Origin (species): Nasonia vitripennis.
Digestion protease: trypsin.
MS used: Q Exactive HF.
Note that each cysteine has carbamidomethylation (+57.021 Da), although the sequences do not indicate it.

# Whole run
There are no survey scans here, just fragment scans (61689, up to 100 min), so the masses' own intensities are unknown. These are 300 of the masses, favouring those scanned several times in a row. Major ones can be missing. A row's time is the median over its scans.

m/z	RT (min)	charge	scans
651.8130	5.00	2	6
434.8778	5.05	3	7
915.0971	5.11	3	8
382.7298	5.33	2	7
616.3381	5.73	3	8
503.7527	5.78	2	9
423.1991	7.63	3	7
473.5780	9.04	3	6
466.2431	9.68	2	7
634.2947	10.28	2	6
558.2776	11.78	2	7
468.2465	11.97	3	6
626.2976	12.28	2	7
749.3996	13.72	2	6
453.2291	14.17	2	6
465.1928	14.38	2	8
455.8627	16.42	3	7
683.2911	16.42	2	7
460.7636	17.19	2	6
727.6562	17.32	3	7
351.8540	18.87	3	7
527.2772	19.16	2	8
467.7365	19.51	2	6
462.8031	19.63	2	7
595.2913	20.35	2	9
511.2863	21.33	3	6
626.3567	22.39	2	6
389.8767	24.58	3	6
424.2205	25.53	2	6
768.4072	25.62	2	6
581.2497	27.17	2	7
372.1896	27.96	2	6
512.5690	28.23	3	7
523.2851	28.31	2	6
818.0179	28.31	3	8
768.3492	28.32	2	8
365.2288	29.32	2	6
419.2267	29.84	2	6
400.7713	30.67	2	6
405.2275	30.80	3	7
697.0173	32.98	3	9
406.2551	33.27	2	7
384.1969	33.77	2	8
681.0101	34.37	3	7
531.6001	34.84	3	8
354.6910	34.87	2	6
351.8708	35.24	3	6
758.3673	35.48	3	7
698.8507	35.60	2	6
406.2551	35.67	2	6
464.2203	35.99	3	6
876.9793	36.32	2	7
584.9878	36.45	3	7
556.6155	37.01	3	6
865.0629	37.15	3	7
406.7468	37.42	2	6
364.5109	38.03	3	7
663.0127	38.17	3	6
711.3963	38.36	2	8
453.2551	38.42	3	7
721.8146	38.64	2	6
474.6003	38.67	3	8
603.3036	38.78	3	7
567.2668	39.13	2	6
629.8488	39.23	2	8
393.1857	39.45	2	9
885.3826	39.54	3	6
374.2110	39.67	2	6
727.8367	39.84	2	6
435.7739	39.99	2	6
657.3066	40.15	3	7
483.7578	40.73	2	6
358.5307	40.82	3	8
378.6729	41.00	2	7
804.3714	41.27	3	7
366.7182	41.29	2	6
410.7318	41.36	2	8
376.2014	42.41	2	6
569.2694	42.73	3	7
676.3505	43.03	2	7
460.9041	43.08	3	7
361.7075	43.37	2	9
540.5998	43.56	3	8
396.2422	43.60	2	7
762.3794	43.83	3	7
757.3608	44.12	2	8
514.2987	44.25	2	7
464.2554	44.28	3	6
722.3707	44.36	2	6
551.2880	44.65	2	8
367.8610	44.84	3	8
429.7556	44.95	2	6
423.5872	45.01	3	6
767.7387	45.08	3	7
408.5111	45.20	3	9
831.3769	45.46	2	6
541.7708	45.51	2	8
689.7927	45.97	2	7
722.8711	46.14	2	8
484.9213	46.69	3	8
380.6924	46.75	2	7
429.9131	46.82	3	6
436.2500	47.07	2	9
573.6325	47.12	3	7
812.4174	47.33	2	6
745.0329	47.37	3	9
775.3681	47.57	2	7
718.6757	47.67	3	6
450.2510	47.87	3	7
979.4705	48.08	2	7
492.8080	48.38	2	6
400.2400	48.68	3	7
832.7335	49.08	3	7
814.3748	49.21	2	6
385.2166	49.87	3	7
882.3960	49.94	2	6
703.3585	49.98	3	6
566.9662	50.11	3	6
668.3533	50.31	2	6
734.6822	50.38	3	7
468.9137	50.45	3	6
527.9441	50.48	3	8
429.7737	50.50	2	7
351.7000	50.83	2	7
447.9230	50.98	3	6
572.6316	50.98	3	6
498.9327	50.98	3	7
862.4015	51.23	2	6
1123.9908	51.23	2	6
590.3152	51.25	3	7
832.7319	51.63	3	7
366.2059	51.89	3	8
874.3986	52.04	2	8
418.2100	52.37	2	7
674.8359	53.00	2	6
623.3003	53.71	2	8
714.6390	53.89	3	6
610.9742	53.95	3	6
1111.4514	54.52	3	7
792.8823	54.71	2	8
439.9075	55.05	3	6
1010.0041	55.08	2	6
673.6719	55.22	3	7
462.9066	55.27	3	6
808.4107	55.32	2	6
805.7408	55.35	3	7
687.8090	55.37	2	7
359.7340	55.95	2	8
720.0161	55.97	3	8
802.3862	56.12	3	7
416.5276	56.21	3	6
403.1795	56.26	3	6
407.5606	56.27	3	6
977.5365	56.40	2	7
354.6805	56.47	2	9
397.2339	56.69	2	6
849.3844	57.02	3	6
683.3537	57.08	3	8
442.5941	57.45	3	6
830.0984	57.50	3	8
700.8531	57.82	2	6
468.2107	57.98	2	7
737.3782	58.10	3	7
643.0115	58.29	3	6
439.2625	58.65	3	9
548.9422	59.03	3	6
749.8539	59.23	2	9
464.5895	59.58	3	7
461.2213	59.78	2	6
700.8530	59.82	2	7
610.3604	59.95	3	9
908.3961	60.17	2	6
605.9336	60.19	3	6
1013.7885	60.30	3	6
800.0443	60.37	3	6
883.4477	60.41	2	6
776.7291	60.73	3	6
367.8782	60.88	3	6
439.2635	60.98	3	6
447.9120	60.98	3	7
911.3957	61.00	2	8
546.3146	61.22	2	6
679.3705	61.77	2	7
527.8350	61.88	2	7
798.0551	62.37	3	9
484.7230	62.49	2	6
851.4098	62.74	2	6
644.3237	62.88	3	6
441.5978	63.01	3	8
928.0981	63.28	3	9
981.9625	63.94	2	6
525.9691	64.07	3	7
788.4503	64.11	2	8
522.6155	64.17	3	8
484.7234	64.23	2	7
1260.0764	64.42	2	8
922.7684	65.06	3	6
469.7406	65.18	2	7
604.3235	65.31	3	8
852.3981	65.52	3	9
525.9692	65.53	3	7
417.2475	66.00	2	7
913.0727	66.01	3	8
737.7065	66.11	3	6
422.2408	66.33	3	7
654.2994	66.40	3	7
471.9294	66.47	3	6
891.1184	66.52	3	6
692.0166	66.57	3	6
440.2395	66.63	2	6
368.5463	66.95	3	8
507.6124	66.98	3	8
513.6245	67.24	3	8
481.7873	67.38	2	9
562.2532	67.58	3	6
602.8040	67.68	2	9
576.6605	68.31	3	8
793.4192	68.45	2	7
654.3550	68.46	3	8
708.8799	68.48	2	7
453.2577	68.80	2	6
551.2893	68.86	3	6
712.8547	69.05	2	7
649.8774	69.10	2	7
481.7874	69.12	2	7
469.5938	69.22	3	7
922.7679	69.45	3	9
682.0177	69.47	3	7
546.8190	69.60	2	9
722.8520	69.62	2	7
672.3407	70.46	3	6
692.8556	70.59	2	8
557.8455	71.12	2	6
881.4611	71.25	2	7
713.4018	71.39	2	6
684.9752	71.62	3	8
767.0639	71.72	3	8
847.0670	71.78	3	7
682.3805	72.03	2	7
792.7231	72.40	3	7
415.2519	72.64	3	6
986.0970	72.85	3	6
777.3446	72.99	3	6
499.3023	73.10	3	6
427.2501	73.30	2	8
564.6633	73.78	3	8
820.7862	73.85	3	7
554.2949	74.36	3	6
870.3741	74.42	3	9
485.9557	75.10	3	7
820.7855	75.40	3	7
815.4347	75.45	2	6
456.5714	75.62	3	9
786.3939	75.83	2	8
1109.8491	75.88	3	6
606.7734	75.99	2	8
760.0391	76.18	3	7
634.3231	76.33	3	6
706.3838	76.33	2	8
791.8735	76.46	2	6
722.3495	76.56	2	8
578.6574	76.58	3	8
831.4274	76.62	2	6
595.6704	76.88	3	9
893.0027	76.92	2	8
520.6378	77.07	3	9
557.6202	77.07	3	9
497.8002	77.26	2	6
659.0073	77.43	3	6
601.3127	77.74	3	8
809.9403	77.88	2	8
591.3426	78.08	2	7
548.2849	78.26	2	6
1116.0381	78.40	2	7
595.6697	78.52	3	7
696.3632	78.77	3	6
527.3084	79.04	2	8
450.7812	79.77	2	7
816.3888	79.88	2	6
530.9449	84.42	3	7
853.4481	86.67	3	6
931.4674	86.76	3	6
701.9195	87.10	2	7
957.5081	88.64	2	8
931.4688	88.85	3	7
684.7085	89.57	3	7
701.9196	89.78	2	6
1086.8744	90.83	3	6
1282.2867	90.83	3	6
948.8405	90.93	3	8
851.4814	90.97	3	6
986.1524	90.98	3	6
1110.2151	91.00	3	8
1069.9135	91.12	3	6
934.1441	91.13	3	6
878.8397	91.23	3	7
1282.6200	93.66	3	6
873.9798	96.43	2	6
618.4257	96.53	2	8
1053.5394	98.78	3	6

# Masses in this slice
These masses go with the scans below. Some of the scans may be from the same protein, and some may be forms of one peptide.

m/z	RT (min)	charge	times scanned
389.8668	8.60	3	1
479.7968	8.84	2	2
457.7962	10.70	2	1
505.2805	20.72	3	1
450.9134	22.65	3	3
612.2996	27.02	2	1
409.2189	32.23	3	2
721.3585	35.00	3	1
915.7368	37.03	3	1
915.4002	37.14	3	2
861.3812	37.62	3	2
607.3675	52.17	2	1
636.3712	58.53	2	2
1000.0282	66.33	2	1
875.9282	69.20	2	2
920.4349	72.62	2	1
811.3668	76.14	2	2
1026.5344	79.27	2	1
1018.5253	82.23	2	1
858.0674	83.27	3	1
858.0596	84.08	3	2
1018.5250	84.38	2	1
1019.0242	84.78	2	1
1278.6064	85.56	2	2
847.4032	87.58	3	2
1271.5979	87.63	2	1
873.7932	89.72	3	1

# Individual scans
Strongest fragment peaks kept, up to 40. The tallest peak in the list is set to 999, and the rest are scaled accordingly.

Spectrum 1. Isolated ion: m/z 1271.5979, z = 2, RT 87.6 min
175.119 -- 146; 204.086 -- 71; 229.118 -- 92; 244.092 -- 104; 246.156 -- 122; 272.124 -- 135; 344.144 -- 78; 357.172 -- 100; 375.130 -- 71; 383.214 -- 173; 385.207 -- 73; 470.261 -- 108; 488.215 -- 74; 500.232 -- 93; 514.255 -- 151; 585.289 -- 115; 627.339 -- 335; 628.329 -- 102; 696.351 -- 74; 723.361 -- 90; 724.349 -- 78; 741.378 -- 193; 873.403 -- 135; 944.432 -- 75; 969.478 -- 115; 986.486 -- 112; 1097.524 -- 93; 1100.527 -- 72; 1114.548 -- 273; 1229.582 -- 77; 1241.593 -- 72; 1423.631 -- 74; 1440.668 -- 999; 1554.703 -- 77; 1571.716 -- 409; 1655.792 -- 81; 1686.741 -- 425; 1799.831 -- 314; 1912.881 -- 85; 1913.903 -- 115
Matched peaks: {"1440.668": "y12", "1686.741": "y14", "1571.716": "y13", "627.339": "y5", "1799.831": "y15", "1114.548": "y9", "741.378": "b7", "383.214": "y3", "514.255": "y4", "175.119": "y1", "873.403": "y7", "272.124": "b3", "246.156": "y2", "969.478": "b9", "986.486": "y8", "470.261": "int LDQL", "244.092": "int DQ", "1097.524": "y9-NH3", "500.232": "b5", "229.118": "int DL", "723.361": "b7-H2O", "1912.881": "y16", "344.144": "int DLD", "724.349": "b7-NH3", "1229.582": "y10", "1554.703": "b14", "488.215": "int DQLM", "1423.631": "y12-NH3", "385.207": "b4", "1100.527": "b10"}
Best match: GVDLDQLLDMPNDQLMDLMHAR with an M+2 precursor (prob. 0.99)
From: 40S ribosomal protein S15 (100113507, A0A7M7LL64)

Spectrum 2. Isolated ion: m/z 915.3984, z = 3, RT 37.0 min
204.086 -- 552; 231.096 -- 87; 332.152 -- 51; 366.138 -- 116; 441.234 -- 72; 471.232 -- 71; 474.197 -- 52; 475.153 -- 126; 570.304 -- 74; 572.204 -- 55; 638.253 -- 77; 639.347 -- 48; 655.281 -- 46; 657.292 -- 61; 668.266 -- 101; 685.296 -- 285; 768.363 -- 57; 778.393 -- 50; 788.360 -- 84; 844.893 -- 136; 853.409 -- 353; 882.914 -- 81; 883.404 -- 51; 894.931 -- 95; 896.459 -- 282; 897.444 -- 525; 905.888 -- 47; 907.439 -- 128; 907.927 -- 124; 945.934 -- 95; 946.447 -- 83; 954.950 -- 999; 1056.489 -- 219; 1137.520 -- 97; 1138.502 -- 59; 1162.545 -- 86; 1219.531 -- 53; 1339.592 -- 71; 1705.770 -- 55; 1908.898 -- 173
Matched peaks: {"954.950": "Y1^2+", "204.086": "HexNAc oxonium", "853.409": "Y0^2+", "1056.489": "Y2^2+", "1908.898": "Y1", "907.439": "y8", "366.138": "HexHexNAc oxonium", "1137.520": "Y3^2+", "231.096": "int ET", "570.304": "b5", "471.232": "b4", "657.292": "b12-H2O^2+", "778.393": "y7"}
Best match: FSVHVDNETSTNSLR, glycosylated (about 1038 Da of glycan, composition uncertain) (prob. 0.90)
From: Ig-like domain-containing protein (100118902, A0A7M7G251)

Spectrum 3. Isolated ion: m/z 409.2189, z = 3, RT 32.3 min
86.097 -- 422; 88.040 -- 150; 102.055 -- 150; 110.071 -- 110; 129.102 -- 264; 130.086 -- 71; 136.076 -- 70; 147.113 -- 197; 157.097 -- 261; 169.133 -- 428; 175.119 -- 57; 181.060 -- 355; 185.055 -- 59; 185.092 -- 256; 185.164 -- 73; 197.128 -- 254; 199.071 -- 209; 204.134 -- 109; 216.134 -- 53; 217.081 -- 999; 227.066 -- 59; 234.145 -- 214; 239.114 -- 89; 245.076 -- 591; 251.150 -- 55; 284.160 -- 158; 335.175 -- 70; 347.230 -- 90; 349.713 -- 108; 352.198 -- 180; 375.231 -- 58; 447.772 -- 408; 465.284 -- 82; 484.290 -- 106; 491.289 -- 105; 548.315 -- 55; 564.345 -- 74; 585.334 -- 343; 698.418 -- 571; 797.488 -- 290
Matched peaks: {"217.081": "a2", "245.076": "b2", "698.418": "y6", "169.133": "int PV-CO", "86.097": "L/I immonium", "447.772": "y8^2+", "585.334": "y5", "797.488": "y7", "129.102": "y1-H2O", "157.097": "int SP-CO", "185.092": "int SP", "197.128": "int PV", "234.145": "y2", "147.113": "y1", "352.198": "int ITH", "284.160": "int SPV", "88.040": "a1", "102.055": "E immonium", "110.071": "H immonium", "349.713": "y6^2+", "484.290": "y4", "491.289": "y9^2+", "347.230": "y3", "239.114": "int TH", "465.284": "int ITHI", "130.086": "y1-NH3", "227.066": "b2-H2O", "548.315": "int PVITH", "251.150": "int HI", "216.134": "y2-H2O"}
Best match: DESPVITHISK (prob. 0.99)
From: Ig-like domain-containing protein (100118902, A0A7M7G251)

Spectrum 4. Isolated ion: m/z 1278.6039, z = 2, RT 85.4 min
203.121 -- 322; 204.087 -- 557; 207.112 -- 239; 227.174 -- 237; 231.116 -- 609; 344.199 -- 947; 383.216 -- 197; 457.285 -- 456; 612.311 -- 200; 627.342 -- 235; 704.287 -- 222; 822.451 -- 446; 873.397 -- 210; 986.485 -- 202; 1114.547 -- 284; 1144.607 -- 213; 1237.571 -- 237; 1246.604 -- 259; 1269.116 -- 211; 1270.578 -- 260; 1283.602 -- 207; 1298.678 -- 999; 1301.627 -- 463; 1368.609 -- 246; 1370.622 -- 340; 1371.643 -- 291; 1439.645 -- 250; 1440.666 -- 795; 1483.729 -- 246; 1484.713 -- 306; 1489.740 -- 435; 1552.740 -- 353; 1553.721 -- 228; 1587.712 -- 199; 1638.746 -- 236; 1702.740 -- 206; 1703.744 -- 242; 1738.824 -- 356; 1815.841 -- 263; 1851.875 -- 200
Matched peaks: {"1440.666": "y12", "1114.547": "y9", "1815.841": "y15", "1246.604": "prec-CH4SO^2+", "1703.744": "y14 iso1", "1638.746": "y14-CH4SO", "627.342": "y5", "873.397": "y7", "1702.740": "y14", "986.485": "y8", "1587.712": "y13", "383.216": "y3"}
Best match: GVDLDQLLDM(ox)PNDQLMDLMHAR (prob. 0.90)
From: 40S ribosomal protein S15 (100113507, A0A7M7LL64)

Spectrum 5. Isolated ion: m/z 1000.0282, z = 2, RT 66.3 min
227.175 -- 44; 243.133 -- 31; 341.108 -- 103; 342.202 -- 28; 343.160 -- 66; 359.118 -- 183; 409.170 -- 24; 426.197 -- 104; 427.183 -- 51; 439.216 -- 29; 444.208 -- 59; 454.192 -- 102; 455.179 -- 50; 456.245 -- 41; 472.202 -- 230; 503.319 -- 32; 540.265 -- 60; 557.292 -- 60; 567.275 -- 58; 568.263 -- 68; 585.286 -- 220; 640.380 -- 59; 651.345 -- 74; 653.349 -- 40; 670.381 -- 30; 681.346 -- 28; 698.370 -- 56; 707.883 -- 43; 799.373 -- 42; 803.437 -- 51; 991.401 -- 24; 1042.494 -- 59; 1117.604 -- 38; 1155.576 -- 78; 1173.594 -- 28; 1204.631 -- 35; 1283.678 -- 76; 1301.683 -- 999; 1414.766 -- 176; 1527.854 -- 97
Matched peaks: no assignments
Best match: unassigned

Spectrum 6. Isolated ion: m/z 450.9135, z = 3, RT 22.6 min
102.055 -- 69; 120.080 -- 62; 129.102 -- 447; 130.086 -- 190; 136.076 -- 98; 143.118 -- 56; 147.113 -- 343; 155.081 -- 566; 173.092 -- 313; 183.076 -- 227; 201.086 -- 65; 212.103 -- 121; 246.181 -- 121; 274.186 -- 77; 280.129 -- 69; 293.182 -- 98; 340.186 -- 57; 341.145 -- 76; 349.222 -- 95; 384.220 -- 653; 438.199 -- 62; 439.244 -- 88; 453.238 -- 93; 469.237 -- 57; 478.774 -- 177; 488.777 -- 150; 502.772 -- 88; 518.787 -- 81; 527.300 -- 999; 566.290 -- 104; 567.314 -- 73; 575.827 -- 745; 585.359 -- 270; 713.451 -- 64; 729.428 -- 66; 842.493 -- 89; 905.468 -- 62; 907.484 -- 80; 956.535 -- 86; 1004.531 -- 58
Matched peaks: {"527.300": "y9^2+", "575.827": "y10^2+", "384.220": "y10^3+", "129.102": "y1-H2O", "147.113": "y1", "173.092": "a2", "585.359": "y5", "183.076": "b2-H2O", "130.086": "y1-NH3", "478.774": "y8^2+", "212.103": "int PN", "246.181": "y2", "566.290": "int PPNEK", "293.182": "y5^2+", "842.493": "y7", "956.535": "y8", "518.787": "y9-NH3^2+", "341.145": "int PNE", "567.314": "y10-NH3^2+", "102.055": "a1", "280.129": "b3-H2O", "201.086": "b2", "713.451": "y6", "438.199": "int PPNE", "469.237": "int PNEK", "340.186": "int PEI"}
Best match: EAPPNEKPEIVK (prob. 0.99)
From: 40S ribosomal protein S15 (100113507, A0A7M7LL64)

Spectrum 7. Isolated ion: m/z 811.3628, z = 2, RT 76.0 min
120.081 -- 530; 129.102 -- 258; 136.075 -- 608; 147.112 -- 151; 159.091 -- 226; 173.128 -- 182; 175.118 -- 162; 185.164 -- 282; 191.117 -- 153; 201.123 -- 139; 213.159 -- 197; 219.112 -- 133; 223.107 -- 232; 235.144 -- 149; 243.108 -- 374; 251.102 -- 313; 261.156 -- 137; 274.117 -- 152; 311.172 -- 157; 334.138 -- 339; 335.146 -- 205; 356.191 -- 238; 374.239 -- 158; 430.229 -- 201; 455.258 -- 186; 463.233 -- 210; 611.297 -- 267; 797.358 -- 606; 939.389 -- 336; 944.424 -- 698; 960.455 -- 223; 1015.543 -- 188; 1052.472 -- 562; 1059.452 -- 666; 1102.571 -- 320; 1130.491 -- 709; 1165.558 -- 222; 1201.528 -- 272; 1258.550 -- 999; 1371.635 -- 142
Matched peaks: {"1258.550": "y11", "1130.491": "y9", "944.424": "y7", "1059.452": "y8", "136.075": "Y immonium", "797.358": "y6", "120.081": "F immonium", "334.138": "int ADF", "251.102": "b2", "1201.528": "y10", "611.297": "y4", "223.107": "a2", "335.146": "y2", "173.128": "int SI-CO", "175.118": "y1", "1371.635": "y12", "201.123": "int SI"}
Best match: YSIGAADFGEYICR (prob. 0.90)
From: Ig-like domain-containing protein (100118902, A0A7M7G251)
Probable second peptide in the scan: VINQILTEMDGMGAK, charge 2, m/z 810.41; its peaks: y1 147.112, b2 213.159, b4 455.258, y5 463.233, y9 939.389, y10 1052.472, y11 1165.558

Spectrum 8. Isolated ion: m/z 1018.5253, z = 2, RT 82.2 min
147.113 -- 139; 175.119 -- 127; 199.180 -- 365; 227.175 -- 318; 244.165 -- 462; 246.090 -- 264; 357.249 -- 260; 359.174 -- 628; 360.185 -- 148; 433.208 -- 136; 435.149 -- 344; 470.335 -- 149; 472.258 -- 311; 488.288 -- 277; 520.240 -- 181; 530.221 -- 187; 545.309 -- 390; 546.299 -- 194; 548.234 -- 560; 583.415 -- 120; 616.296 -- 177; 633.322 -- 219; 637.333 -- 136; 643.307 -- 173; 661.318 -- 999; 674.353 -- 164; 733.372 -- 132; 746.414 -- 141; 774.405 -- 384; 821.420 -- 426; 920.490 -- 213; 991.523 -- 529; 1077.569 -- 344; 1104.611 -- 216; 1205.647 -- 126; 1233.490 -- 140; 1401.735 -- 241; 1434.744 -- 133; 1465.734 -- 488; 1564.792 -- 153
Matched peaks: {"991.523": "y9", "821.420": "y7", "545.309": "y5", "199.180": "a2", "227.175": "b2", "488.288": "y4", "1104.611": "y10", "920.490": "y8", "674.353": "y6", "147.113": "y1", "433.208": "int VFEG", "1434.744": "y13", "1205.647": "y11"}
Best match: LITGSEDNTIAVFEGPPFK with an M+1 precursor (prob. 0.90)
From: Actin-interacting protein 1 (A0A7M7PXV1)

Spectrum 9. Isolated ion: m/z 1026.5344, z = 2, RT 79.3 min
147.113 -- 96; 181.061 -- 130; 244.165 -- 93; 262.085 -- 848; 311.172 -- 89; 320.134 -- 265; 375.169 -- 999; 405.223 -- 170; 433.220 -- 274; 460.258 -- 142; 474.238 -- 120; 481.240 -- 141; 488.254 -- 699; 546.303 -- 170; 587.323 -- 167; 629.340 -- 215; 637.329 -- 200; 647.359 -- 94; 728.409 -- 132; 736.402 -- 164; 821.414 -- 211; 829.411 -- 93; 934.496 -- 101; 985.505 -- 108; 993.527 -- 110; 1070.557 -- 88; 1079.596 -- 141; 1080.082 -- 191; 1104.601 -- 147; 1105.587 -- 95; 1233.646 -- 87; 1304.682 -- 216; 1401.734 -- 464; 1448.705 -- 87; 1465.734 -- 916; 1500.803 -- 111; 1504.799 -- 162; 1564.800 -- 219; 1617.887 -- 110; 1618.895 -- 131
Matched peaks: {"375.169": "b3", "1465.734": "y14", "262.085": "b2", "488.254": "b4", "1401.734": "y14-CH4SO", "1564.800": "y15", "1304.682": "y13-CH4SO", "637.329": "y6", "587.323": "b5", "736.402": "y7", "460.258": "a4", "481.240": "y4", "1500.803": "y15-CH4SO", "993.527": "y10", "147.113": "y1", "311.172": "b3-CH4SO", "1448.705": "y14-NH3"}
Best match: NM(ox)IIVPEM(ox)VGSIVGVYNGK (prob. 0.90)
From: 40S ribosomal protein S15 (100113507, A0A7M7LL64)

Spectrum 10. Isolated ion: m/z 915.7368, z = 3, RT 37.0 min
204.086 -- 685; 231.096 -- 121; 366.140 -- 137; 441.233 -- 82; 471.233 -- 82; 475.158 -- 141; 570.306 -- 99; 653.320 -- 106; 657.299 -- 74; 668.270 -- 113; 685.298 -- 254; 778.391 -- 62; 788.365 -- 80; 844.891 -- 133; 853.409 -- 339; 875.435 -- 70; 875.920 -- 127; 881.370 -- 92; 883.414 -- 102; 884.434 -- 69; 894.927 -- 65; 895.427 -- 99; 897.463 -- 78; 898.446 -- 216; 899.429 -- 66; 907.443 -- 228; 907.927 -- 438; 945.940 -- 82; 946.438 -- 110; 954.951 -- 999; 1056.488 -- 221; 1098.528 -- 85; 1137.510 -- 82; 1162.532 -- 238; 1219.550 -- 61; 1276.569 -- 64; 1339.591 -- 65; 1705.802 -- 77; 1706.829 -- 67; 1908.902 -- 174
Matched peaks: {"954.951": "Y1^2+", "204.086": "HexNAc oxonium", "853.409": "Y0^2+", "907.443": "y8", "1056.488": "Y2^2+", "1908.902": "Y1", "366.140": "HexHexNAc oxonium", "231.096": "int ET", "570.306": "b5", "1137.510": "Y3^2+", "471.233": "b4", "1705.802": "Y0", "657.299": "b12-H2O^2+", "778.391": "y7"}
Best match: FSVHVDNETSTNSLR plus an N-glycan near 1038 Da; its composition is open, taking the precursor as the M+1 isotope peak (prob. 0.90)
From: Ig-like domain-containing protein (100118902, A0A7M7G251)

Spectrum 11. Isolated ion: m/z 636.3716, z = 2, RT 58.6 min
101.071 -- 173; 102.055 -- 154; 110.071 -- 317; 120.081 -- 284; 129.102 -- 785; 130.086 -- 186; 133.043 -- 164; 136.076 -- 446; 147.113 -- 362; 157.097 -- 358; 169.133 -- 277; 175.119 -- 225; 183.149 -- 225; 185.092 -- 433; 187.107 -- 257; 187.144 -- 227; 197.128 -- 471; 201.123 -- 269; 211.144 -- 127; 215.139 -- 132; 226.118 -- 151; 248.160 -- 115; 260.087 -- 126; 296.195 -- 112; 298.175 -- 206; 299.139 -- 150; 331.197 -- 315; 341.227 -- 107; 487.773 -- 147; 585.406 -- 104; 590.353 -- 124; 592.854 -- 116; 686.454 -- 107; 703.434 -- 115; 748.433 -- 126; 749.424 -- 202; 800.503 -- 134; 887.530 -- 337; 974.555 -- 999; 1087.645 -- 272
Matched peaks: {"974.555": "y9", "185.092": "b2", "157.097": "a2", "887.530": "y8", "1087.645": "y10", "175.119": "y1", "298.175": "b3", "800.503": "y7", "592.854": "y11^2+", "686.454": "y6", "585.406": "y5"}
Best match: SPLSSNTALIIR (prob. 0.99)
From: Ig-like domain-containing protein (100118902, A0A7M7G251)

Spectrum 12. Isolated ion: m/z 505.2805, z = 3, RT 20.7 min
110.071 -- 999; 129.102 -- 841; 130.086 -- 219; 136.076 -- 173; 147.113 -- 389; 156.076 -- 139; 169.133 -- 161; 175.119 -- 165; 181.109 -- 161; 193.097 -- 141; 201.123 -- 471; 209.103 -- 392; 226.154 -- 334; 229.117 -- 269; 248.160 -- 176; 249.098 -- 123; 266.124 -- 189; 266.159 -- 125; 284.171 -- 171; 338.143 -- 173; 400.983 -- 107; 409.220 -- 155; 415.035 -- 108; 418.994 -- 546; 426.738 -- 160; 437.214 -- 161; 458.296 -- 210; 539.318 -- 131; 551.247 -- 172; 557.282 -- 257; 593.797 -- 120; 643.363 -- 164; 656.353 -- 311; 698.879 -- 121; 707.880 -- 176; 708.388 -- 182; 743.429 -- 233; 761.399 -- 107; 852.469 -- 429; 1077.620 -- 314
Matched peaks: {"110.071": "H immonium", "129.102": "y1-H2O", "201.123": "a2", "852.469": "y7", "209.103": "int AH", "147.113": "y1", "226.154": "int PK", "1077.620": "y9", "656.353": "y5", "229.117": "b2", "557.282": "y4", "130.086": "y1-NH3", "707.880": "y12^2+", "338.143": "int EAH", "284.171": "y2", "643.363": "y11^2+", "181.109": "int AH-CO", "437.214": "b4", "426.738": "y7^2+", "409.220": "a4", "539.318": "y9^2+", "266.159": "y2-H2O", "698.879": "y12-H2O^2+"}
Best match: VEAHPKPVVSWHK (prob. 0.99)
From: Ig-like domain-containing protein (100118902, A0A7M7G251)

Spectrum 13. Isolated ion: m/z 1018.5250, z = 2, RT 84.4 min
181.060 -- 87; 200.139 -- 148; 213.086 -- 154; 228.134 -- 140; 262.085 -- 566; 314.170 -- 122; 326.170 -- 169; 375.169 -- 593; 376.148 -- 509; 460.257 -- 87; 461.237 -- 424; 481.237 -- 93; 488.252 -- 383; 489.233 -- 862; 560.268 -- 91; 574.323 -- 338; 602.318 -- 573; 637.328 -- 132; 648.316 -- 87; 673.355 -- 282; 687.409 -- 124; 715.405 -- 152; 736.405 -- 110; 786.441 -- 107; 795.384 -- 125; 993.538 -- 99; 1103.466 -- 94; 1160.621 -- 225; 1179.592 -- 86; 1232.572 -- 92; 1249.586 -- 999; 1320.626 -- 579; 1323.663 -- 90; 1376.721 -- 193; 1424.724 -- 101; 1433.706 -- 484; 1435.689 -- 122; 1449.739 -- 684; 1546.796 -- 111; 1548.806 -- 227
Matched peaks: {"1249.586": "y10", "489.233": "b4", "1320.626": "y11", "602.318": "b5", "376.148": "int PDY", "1433.706": "y12", "461.237": "a4", "574.323": "a5", "673.355": "int PDYIIA", "326.170": "b3", "213.086": "int PD", "715.405": "b6", "200.139": "int NI-CO", "228.134": "int NI", "795.384": "y6", "687.409": "a6", "1546.796": "y13", "786.441": "b7", "1232.572": "y10-NH3", "648.316": "y5"}
Best match: IPDYIIAPVEEFCNNIK with an M+1 precursor (prob. 0.90)
From: Apolipophorins (100120378, A0A7M7G5E8)

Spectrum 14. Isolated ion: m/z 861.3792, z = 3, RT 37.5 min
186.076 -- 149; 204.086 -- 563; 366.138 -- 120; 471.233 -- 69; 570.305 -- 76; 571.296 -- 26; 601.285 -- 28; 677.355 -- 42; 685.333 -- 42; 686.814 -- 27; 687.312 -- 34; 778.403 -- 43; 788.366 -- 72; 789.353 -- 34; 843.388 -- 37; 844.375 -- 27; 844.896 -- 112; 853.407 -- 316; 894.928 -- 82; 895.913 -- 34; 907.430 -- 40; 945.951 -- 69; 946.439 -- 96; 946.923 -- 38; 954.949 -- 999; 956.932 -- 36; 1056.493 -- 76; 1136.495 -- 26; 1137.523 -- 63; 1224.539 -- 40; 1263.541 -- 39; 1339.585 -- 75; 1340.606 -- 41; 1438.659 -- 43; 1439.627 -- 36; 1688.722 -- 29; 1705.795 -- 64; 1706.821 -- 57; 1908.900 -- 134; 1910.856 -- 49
Matched peaks: {"954.949": "Y1^2+", "204.086": "HexNAc oxonium", "853.407": "Y0^2+", "186.076": "HexNAc-H2O oxonium", "1908.900": "Y1", "366.138": "HexHexNAc oxonium", "570.305": "b5", "1056.493": "Y2^2+", "471.233": "b4", "1705.795": "Y0", "1137.523": "Y3^2+", "778.403": "y7", "677.355": "y6", "685.333": "b6", "907.430": "y8", "687.312": "y12^2+ iso1", "686.814": "y12^2+", "1136.495": "y10"}
Best match: FSVHVDNETSTNSLR carrying about 876 Da of N-glycan of unsettled composition (prob. 0.90)
From: Ig-like domain-containing protein (100118902, A0A7M7G251)

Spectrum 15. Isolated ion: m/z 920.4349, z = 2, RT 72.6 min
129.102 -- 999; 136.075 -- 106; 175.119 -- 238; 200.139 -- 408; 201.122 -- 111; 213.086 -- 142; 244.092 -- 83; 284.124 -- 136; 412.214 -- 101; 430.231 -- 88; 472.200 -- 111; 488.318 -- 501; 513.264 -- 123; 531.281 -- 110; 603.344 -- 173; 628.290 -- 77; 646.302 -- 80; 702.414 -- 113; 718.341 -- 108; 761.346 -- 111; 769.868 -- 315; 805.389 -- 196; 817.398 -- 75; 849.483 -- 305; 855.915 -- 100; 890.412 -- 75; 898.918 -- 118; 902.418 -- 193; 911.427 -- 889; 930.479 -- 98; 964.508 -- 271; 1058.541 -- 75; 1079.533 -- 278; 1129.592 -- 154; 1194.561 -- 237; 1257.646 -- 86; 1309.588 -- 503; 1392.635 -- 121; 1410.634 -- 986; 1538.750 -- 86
Matched peaks: {"1410.634": "y12", "911.427": "prec-H2O^2+", "1309.588": "y11", "488.318": "y4", "200.139": "int AK", "769.868": "y13^2+", "849.483": "y7", "1079.533": "y9", "964.508": "y8", "175.119": "y1", "1194.561": "y10", "805.389": "y14^2+", "603.344": "y5", "213.086": "b2-H2O", "284.124": "b3-H2O", "513.264": "b5-H2O", "1392.635": "y12-H2O", "702.414": "y6", "201.122": "int SL", "531.281": "b5", "412.214": "b4-H2O", "855.915": "y15^2+", "430.231": "b4", "646.302": "b6", "628.290": "b6-H2O"}
Best match: ETAKTDDDDFVDSLLR (prob. 0.99)
From: Ig-like domain-containing protein (100118902, A0A7M7G251)

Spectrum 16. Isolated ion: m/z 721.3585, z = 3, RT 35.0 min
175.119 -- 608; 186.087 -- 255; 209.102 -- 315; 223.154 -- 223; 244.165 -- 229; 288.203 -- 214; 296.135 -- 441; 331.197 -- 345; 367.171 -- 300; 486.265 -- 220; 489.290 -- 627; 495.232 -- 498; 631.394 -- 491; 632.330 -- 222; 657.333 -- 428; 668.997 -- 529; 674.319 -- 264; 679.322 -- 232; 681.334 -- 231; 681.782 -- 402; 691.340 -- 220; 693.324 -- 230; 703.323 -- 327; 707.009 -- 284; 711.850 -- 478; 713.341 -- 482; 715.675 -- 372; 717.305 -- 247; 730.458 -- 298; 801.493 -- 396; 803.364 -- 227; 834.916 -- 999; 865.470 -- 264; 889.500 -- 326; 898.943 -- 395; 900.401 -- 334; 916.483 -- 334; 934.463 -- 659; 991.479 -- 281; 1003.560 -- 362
Matched peaks: no assignments
Best match: no confident match

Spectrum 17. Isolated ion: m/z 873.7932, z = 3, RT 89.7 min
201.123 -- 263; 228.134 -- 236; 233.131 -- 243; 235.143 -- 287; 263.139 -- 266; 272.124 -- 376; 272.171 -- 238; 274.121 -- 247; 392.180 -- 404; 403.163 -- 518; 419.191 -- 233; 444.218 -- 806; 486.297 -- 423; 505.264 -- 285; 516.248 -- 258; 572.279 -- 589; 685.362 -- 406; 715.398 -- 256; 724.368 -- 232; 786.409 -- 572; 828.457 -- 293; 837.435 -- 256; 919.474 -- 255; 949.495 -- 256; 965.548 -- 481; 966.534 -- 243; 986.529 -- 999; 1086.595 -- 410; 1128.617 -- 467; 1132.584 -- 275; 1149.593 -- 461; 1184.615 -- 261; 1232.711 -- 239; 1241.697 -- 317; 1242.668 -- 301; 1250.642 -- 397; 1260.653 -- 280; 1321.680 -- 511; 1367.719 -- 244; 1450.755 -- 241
Matched peaks: {"986.529": "y9", "444.218": "y4", "572.279": "y5", "786.409": "y7", "1321.680": "y12", "1149.593": "y10", "685.362": "y6", "1250.642": "y11", "272.124": "b3", "1132.584": "y10-NH3", "201.123": "int VT", "1367.719": "b13", "1450.755": "b14-H2O", "228.134": "int LN", "419.191": "b4"}
Best match: AAEFLNVTVHTLATYLSTLQGPDR with an M+2 precursor (prob. 0.85); AAEFLN(deam)VTVHTLATYLSTLQGPDR with an M+1 precursor (prob. 0.05)
From: BTB domain-containing protein (A0A7M7J5T8)

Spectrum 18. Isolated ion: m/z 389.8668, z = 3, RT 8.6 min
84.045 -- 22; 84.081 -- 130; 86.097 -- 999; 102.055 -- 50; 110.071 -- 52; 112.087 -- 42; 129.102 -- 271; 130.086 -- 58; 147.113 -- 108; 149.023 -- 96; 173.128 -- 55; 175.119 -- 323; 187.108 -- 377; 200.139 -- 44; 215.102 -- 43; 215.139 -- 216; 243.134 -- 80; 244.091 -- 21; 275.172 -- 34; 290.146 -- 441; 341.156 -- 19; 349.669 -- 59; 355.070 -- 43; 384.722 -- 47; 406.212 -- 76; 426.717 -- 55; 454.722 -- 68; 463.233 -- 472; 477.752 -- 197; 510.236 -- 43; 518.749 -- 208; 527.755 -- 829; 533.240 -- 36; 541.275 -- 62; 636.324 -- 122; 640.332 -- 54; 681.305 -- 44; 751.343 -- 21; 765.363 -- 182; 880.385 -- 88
Matched peaks: {"86.097": "L/I immonium", "527.755": "y8^2+", "463.233": "y7^2+", "290.146": "y2", "175.119": "y1", "215.139": "a2", "518.749": "y8-H2O^2+", "243.134": "b2", "406.212": "y6^2+", "454.722": "y7-NH3^2+", "349.669": "y5^2+", "110.071": "H immonium", "102.055": "E immonium", "681.305": "y5-NH3", "112.087": "R-NH3 immonium", "84.045": "E-H2O immonium", "244.091": "int EN", "341.156": "y5-NH3^2+"}
Best match: IENIHRDDR (prob. 0.99)
From: Ig-like domain-containing protein (100118902, A0A7M7G251)

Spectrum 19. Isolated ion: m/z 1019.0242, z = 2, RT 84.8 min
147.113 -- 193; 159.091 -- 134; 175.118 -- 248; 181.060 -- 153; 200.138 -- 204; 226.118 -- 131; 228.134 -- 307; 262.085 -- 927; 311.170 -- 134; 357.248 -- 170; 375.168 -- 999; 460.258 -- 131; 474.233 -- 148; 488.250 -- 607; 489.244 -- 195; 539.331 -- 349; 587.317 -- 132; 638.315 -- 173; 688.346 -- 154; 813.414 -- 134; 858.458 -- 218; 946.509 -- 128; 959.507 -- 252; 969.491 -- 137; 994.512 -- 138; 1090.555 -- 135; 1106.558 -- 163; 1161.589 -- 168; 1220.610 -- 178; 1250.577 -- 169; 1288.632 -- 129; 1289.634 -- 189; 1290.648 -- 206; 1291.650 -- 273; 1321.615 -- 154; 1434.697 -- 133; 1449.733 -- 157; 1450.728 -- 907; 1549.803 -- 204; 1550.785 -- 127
Relative to scan 9, the neutral mass is about 15.02 Da lighter. Shared peaks include scan 9's b2, b3, b4, b5 and y1. Shifted by that mass: that scan's y14 to 1450.728, y15 to 1549.803.
Matched peaks: {"375.168": "b3", "262.085": "b2", "1450.728": "y14", "488.250": "b4", "1549.803": "y15", "489.244": "y10-NH3^2+", "147.113": "y1", "638.315": "y6", "994.512": "y10", "813.414": "b7", "311.170": "b3-CH4SO", "587.317": "b5", "460.258": "a4"}
Best match: NM(ox)IIVPEMVGSIVGVYN(deam)GK (prob. 0.65)
From: 40S ribosomal protein S15 (100113507, A0A7M7LL64), if the peptide is right

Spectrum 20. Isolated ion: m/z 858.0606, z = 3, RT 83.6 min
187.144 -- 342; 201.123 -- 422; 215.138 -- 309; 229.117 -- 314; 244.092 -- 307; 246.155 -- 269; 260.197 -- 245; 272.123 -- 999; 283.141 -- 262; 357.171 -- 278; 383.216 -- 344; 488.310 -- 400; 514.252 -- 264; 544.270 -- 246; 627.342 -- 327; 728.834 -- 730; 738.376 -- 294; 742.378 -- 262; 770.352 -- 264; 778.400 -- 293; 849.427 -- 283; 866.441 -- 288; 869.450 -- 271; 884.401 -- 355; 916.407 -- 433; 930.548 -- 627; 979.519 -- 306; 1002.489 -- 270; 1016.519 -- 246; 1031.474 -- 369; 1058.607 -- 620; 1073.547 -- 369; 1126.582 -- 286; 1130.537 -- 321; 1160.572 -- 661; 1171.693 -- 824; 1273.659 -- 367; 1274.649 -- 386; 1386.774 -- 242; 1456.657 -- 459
Against scan 4, the neutral mass is about 15.97 Da heavier. The peaks in common include scan 4's y3 and y5. Moved by the same mass: scan 4's y9 to 1130.537, y12 to 1456.657.
Matched peaks: {"272.123": "b3", "728.834": "y12^2+", "1456.657": "y12", "916.407": "y15^2+", "383.216": "y3", "627.342": "y5", "1130.537": "y9", "1002.489": "y8", "246.155": "y2", "514.252": "y4", "742.378": "y6"}
Best match: GVDLDQLLDM(ox)PNDQLM(ox)DLMHAR (prob. 0.90)
From: 40S ribosomal protein S15 (100113507, A0A7M7LL64)

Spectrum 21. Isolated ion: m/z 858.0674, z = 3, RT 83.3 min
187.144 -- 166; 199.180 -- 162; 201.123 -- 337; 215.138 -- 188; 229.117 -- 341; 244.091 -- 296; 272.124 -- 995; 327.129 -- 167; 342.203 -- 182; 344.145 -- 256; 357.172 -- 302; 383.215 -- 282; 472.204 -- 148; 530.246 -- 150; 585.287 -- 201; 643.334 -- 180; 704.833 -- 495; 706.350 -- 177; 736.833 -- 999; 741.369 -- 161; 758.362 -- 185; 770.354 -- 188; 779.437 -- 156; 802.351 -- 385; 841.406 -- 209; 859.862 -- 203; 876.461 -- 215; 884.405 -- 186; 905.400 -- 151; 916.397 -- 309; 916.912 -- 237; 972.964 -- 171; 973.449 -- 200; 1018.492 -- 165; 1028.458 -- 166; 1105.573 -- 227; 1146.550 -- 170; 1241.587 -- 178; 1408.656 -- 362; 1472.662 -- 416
The same precursor as scan 20 and at about the same time. A modification may sit on another residue here, which would move the fragments between the two sites. The peaks in common include scan 20's b3, y3 and y15^2+.
Matched peaks: {"736.833": "y12^2+", "272.124": "b3", "704.833": "y12-CH4SO^2+", "1472.662": "y12", "802.351": "y13^2+", "1408.656": "b13-H2O", "229.117": "int DL", "201.123": "int DL-CO", "916.397": "y15^2+", "244.091": "int DQ", "383.215": "y3", "344.145": "int DLD", "859.862": "y14^2+", "770.354": "y13-CH4SO^2+", "884.405": "y15-CH4SO^2+", "758.362": "y6", "342.203": "int LLD", "643.334": "y5", "972.964": "y16^2+", "1146.550": "y9", "327.129": "int PND", "1028.458": "y17-NH3^2+", "1018.492": "y8", "741.369": "b7", "905.400": "y7", "530.246": "y4", "472.204": "int DLDQ"}
Best match: GVDLDQLLDMPNDQLM(ox)DLM(ox)HAR (prob. 0.99)
From: 40S ribosomal protein S15 (100113507, A0A7M7LL64)

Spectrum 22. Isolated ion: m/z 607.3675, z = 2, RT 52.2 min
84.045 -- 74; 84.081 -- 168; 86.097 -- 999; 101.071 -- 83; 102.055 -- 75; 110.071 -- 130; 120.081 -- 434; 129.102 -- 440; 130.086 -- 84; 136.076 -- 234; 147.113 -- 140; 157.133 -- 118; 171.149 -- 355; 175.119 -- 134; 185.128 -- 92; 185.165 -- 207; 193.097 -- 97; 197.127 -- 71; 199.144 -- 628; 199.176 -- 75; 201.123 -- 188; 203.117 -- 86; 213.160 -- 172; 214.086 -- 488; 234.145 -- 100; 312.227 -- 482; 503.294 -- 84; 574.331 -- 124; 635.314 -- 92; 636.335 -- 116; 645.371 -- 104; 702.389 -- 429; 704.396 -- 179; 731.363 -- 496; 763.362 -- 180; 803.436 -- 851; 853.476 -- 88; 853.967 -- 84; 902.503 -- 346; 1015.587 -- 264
Matched peaks: no assignments
Best match: no reliable match

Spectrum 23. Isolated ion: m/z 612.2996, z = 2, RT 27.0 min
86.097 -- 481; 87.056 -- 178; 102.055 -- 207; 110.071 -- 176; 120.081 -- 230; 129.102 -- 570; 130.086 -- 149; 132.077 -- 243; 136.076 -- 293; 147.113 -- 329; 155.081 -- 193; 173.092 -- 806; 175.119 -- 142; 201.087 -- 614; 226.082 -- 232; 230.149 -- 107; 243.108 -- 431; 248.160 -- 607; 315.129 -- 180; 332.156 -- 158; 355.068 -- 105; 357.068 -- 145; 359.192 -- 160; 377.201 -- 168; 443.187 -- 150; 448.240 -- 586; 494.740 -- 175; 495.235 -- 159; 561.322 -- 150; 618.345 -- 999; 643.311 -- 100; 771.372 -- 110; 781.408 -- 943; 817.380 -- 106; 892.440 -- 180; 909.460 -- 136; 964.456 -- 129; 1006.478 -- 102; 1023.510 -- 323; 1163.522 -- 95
Matched peaks: {"618.345": "y6", "781.408": "y7", "173.092": "a2", "201.087": "b2", "248.160": "y2", "448.240": "y4", "129.102": "y1-H2O", "86.097": "L/I immonium", "243.108": "int NQ", "147.113": "y1", "1023.510": "y9", "136.076": "Y immonium", "102.055": "E immonium", "315.129": "b3", "892.440": "y8-NH3", "87.056": "N immonium", "377.201": "y3", "359.192": "y3-H2O", "561.322": "y5", "443.187": "b4", "130.086": "y1-NH3", "909.460": "y8", "230.149": "y2-H2O", "1006.478": "y9-NH3"}
Best match: AENQYGIAETK (prob. 0.99)
From: Ig-like domain-containing protein (100118902, A0A7M7G251)

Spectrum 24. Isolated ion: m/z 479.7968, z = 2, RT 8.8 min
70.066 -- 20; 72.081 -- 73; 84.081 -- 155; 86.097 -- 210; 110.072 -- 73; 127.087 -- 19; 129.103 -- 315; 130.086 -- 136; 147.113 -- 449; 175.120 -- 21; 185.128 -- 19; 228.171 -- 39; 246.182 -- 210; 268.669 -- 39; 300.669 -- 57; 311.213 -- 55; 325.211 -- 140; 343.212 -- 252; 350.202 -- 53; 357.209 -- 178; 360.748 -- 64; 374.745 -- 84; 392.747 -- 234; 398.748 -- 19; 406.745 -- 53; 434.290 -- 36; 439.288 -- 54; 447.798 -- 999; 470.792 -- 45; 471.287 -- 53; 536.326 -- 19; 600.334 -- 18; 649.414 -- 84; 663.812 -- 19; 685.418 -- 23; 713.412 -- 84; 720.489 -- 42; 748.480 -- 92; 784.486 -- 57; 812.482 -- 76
Matched peaks: {"447.798": "prec-CH4SO^2+", "147.113": "y1", "129.103": "y1-H2O", "86.097": "L/I immonium", "246.182": "y2", "357.209": "b6^2+", "84.081": "K-NH3 immonium", "130.086": "y1-NH3", "748.480": "b7-CH4SO", "649.414": "b6-CH4SO", "713.412": "b6", "812.482": "b7", "72.081": "V immonium", "784.486": "a7", "300.669": "b5^2+", "406.745": "b7^2+", "471.287": "prec-NH3^2+", "470.792": "prec-H2O^2+", "228.171": "y2-H2O", "685.418": "a6", "70.066": "P immonium", "600.334": "b5"}
Best match: RKPM(ox)ALVK (prob. 0.90)
From: 40S ribosomal protein S15 (100113507, A0A7M7LL64)

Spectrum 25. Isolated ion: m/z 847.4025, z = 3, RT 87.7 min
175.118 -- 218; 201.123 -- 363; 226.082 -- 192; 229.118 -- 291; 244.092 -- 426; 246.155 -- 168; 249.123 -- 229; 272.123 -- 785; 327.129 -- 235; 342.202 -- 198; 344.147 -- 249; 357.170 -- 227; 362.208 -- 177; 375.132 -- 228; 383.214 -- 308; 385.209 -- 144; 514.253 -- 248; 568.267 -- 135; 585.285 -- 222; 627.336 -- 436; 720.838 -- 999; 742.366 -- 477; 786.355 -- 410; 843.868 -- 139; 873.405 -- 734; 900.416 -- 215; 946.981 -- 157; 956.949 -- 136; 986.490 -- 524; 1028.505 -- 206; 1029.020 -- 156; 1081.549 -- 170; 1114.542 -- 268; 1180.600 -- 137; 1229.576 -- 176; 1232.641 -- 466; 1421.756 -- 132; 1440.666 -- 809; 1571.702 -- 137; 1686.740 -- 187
Compared with scan 4, this peptide measures about 16.01 Da lighter. Shared peaks include that scan's y3, y5, y7, y8, y9 and y12. Shifted by that mass: scan 4's y13 to 1571.702, y14 to 1686.740.
Matched peaks: {"720.838": "y12^2+", "1440.666": "y12", "272.123": "b3", "873.405": "y7", "986.490": "y8", "742.366": "y6", "627.336": "y5", "244.092": "int DQ", "786.355": "y13^2+", "201.123": "int DL-CO", "383.214": "y3", "229.118": "int DL", "1114.542": "y9", "514.253": "y4", "327.129": "int PND", "175.118": "y1", "900.416": "y15^2+", "342.202": "int LLD", "1686.740": "y14", "1229.576": "y10", "246.155": "y2", "385.209": "b4", "843.868": "y14^2+", "1571.702": "y13", "956.949": "y16^2+", "568.267": "int PNDQL"}
Best match: GVDLDQLLDMPNDQLMDLMHAR (prob. 0.99)
From: 40S ribosomal protein S15 (100113507, A0A7M7LL64)

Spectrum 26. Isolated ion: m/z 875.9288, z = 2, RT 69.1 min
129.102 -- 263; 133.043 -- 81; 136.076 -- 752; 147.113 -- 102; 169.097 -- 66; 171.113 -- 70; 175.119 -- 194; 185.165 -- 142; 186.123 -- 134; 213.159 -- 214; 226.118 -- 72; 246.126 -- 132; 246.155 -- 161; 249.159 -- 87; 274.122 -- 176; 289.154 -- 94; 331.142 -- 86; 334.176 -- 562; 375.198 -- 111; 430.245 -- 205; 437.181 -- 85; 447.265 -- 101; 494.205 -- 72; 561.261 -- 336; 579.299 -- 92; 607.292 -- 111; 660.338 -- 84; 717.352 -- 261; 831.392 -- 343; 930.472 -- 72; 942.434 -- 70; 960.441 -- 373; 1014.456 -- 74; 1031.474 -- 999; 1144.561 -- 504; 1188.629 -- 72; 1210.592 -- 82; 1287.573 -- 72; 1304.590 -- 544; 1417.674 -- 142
Matched peaks: {"1031.474": "y10", "136.076": "Y immonium", "334.176": "b3", "1304.590": "y12", "1144.561": "y11", "960.441": "y9", "831.392": "y8", "561.261": "y5", "717.352": "y7", "175.119": "y1", "274.122": "int LC", "246.155": "y2", "1417.674": "y13", "246.126": "int LC-CO", "375.198": "y3", "607.292": "b5", "447.265": "b4", "579.299": "a5", "660.338": "y6", "133.043": "C(cam) immonium", "1014.456": "y10-NH3", "1287.573": "y12-NH3", "171.113": "b2", "942.434": "y9-H2O"}
Best match: GLYLCIAENGVGEEAR (prob. 0.99)
From: Ig-like domain-containing protein (100118902, A0A7M7G251)

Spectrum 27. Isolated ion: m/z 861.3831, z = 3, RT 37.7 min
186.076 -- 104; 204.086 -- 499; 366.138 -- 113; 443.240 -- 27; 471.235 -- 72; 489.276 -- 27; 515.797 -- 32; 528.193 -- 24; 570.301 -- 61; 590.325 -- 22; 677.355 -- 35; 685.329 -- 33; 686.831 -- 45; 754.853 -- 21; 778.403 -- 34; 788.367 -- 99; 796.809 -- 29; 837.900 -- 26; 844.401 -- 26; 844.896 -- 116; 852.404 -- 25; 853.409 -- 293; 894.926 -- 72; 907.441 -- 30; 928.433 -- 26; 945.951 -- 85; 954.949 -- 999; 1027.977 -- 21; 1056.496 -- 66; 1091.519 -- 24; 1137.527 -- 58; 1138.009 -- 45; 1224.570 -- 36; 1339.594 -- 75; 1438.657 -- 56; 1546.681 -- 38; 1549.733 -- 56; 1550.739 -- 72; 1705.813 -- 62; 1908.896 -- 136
Matched peaks: {"954.949": "Y1^2+", "204.086": "HexNAc oxonium", "853.409": "Y0^2+", "1908.896": "Y1", "366.138": "HexHexNAc oxonium", "186.076": "HexNAc-H2O oxonium", "471.235": "b4", "1056.496": "Y2^2+", "1705.813": "Y0", "570.301": "b5", "686.831": "y12^2+", "677.355": "y6", "778.403": "y7", "685.329": "b6", "907.441": "y8", "489.276": "y4", "443.240": "a4", "528.193": "Hex2HexNAc oxonium", "590.325": "y5", "1027.977": "Y1+Fuc^2+"}
Best match: FSVHVDN(HexNAc2Hex2Fuc1)ETSTNSLR (prob. 0.90)
From: Ig-like domain-containing protein (100118902, A0A7M7G251)

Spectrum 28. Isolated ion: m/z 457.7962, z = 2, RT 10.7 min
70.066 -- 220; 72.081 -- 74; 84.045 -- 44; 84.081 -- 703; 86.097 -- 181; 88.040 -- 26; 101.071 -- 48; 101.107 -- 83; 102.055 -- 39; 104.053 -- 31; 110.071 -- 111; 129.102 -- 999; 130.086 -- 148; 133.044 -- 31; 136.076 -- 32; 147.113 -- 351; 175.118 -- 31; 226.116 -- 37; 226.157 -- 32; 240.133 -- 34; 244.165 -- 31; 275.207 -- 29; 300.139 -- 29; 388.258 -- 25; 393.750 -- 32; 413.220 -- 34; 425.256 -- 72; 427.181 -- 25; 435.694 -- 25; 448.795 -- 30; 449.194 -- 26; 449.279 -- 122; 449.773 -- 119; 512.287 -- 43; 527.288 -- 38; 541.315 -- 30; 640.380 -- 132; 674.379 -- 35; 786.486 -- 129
Matched peaks: {"129.102": "y1-H2O", "84.081": "K-NH3 immonium", "147.113": "y1", "70.066": "P immonium", "86.097": "L/I immonium", "130.086": "y1-NH3", "640.380": "b6", "786.486": "y7", "449.279": "prec-NH3^2+", "101.107": "a1", "72.081": "V immonium", "512.287": "int PMALV", "413.220": "int PMAL", "226.157": "b2", "393.750": "y7^2+", "104.053": "M immonium", "541.315": "b5", "448.795": "prec-H2O^2+", "300.139": "int PMA", "275.207": "y2"}
Best match: KPMALVKK (prob. 0.98)
From: 40S ribosomal protein S15 (100113507, A0A7M7LL64)

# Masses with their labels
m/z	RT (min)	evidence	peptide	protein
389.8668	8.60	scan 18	IENIHRDDR	Ig-like domain-containing protein (A0A7M7G251)
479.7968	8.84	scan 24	RKPM(ox)ALVK	40S ribosomal protein S15 (A0A7M7LL64)
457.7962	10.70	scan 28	KPMALVKK	40S ribosomal protein S15 (A0A7M7LL64)
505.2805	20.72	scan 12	VEAHPKPVVSWHK	Ig-like domain-containing protein (A0A7M7G251)
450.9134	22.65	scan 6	EAPPNEKPEIVK	40S ribosomal protein S15 (A0A7M7LL64)
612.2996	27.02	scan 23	AENQYGIAETK	Ig-like domain-containing protein (A0A7M7G251)
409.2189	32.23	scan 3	DESPVITHISK	Ig-like domain-containing protein (A0A7M7G251)
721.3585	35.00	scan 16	unassigned	-
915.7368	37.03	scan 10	FSVHVDNETSTNSLR plus an N-glycan near 1038 Da; its composition is open, taking the precursor as the M+1 isotope peak	Ig-like domain-containing protein (A0A7M7G251)
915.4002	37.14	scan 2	FSVHVDNETSTNSLR carrying about 1038 Da of N-glycan of unsettled composition	Ig-like domain-containing protein (A0A7M7G251)
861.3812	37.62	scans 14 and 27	FSVHVDNETSTNSLR, glycosylated (about 876 Da of glycan, composition uncertain)	Ig-like domain-containing protein (A0A7M7G251)
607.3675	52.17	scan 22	unassigned	-
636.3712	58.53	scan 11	SPLSSNTALIIR	Ig-like domain-containing protein (A0A7M7G251)
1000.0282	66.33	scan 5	unassigned	-
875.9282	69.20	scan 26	GLYLCIAENGVGEEAR	Ig-like domain-containing protein (A0A7M7G251)
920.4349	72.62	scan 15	ETAKTDDDDFVDSLLR	Ig-like domain-containing protein (A0A7M7G251)
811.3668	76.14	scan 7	YSIGAADFGEYICR	Ig-like domain-containing protein (A0A7M7G251)
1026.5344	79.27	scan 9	NM(ox)IIVPEM(ox)VGSIVGVYNGK	40S ribosomal protein S15 (A0A7M7LL64)
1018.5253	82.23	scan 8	LITGSEDNTIAVFEGPPFK with an M+1 precursor	Actin-interacting protein 1 (A0A7M7PXV1)
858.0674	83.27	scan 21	GVDLDQLLDMPNDQLM(ox)DLM(ox)HAR	40S ribosomal protein S15 (A0A7M7LL64)
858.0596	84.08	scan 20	GVDLDQLLDM(ox)PNDQLM(ox)DLMHAR	40S ribosomal protein S15 (A0A7M7LL64)
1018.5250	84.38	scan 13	IPDYIIAPVEEFCNNIK with an M+1 precursor	Apolipophorins (A0A7M7G5E8)
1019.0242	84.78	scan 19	NM(ox)IIVPEMVGSIVGVYN(deam)GK (uncertain)	40S ribosomal protein S15 (A0A7M7LL64), if the peptide is right
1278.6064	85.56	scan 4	GVDLDQLLDM(ox)PNDQLMDLMHAR	40S ribosomal protein S15 (A0A7M7LL64)
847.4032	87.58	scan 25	GVDLDQLLDMPNDQLMDLMHAR	40S ribosomal protein S15 (A0A7M7LL64)
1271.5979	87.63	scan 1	GVDLDQLLDMPNDQLMDLMHAR with an M+2 precursor	40S ribosomal protein S15 (A0A7M7LL64)
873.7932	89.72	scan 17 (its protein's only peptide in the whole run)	AAEFLNVTVHTLATYLSTLQGPDR with an M+2 precursor	BTB domain-containing protein (A0A7M7J5T8) (rests on one peptide)

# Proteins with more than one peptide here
- Scans 1, 4, 6, 9, 20, 21, 24, 25 and 28: 5 peptides of 40S ribosomal protein S15 (100113507, A0A7M7LL64). These scans cover residues 21-42, 53-61, 68-79 and 84-102 of its 147 residues. Scan 19 may belong here too.
- Scans 2, 3, 7, 10, 11, 12, 14, 15, 18, 23, 26 and 27: 9 peptides of Ig-like domain-containing protein (100118902, A0A7M7G251). These scans cover residues 28-38, 75-86, 90-104, 196-220, 254-266 and 274-314 of its 330 residues.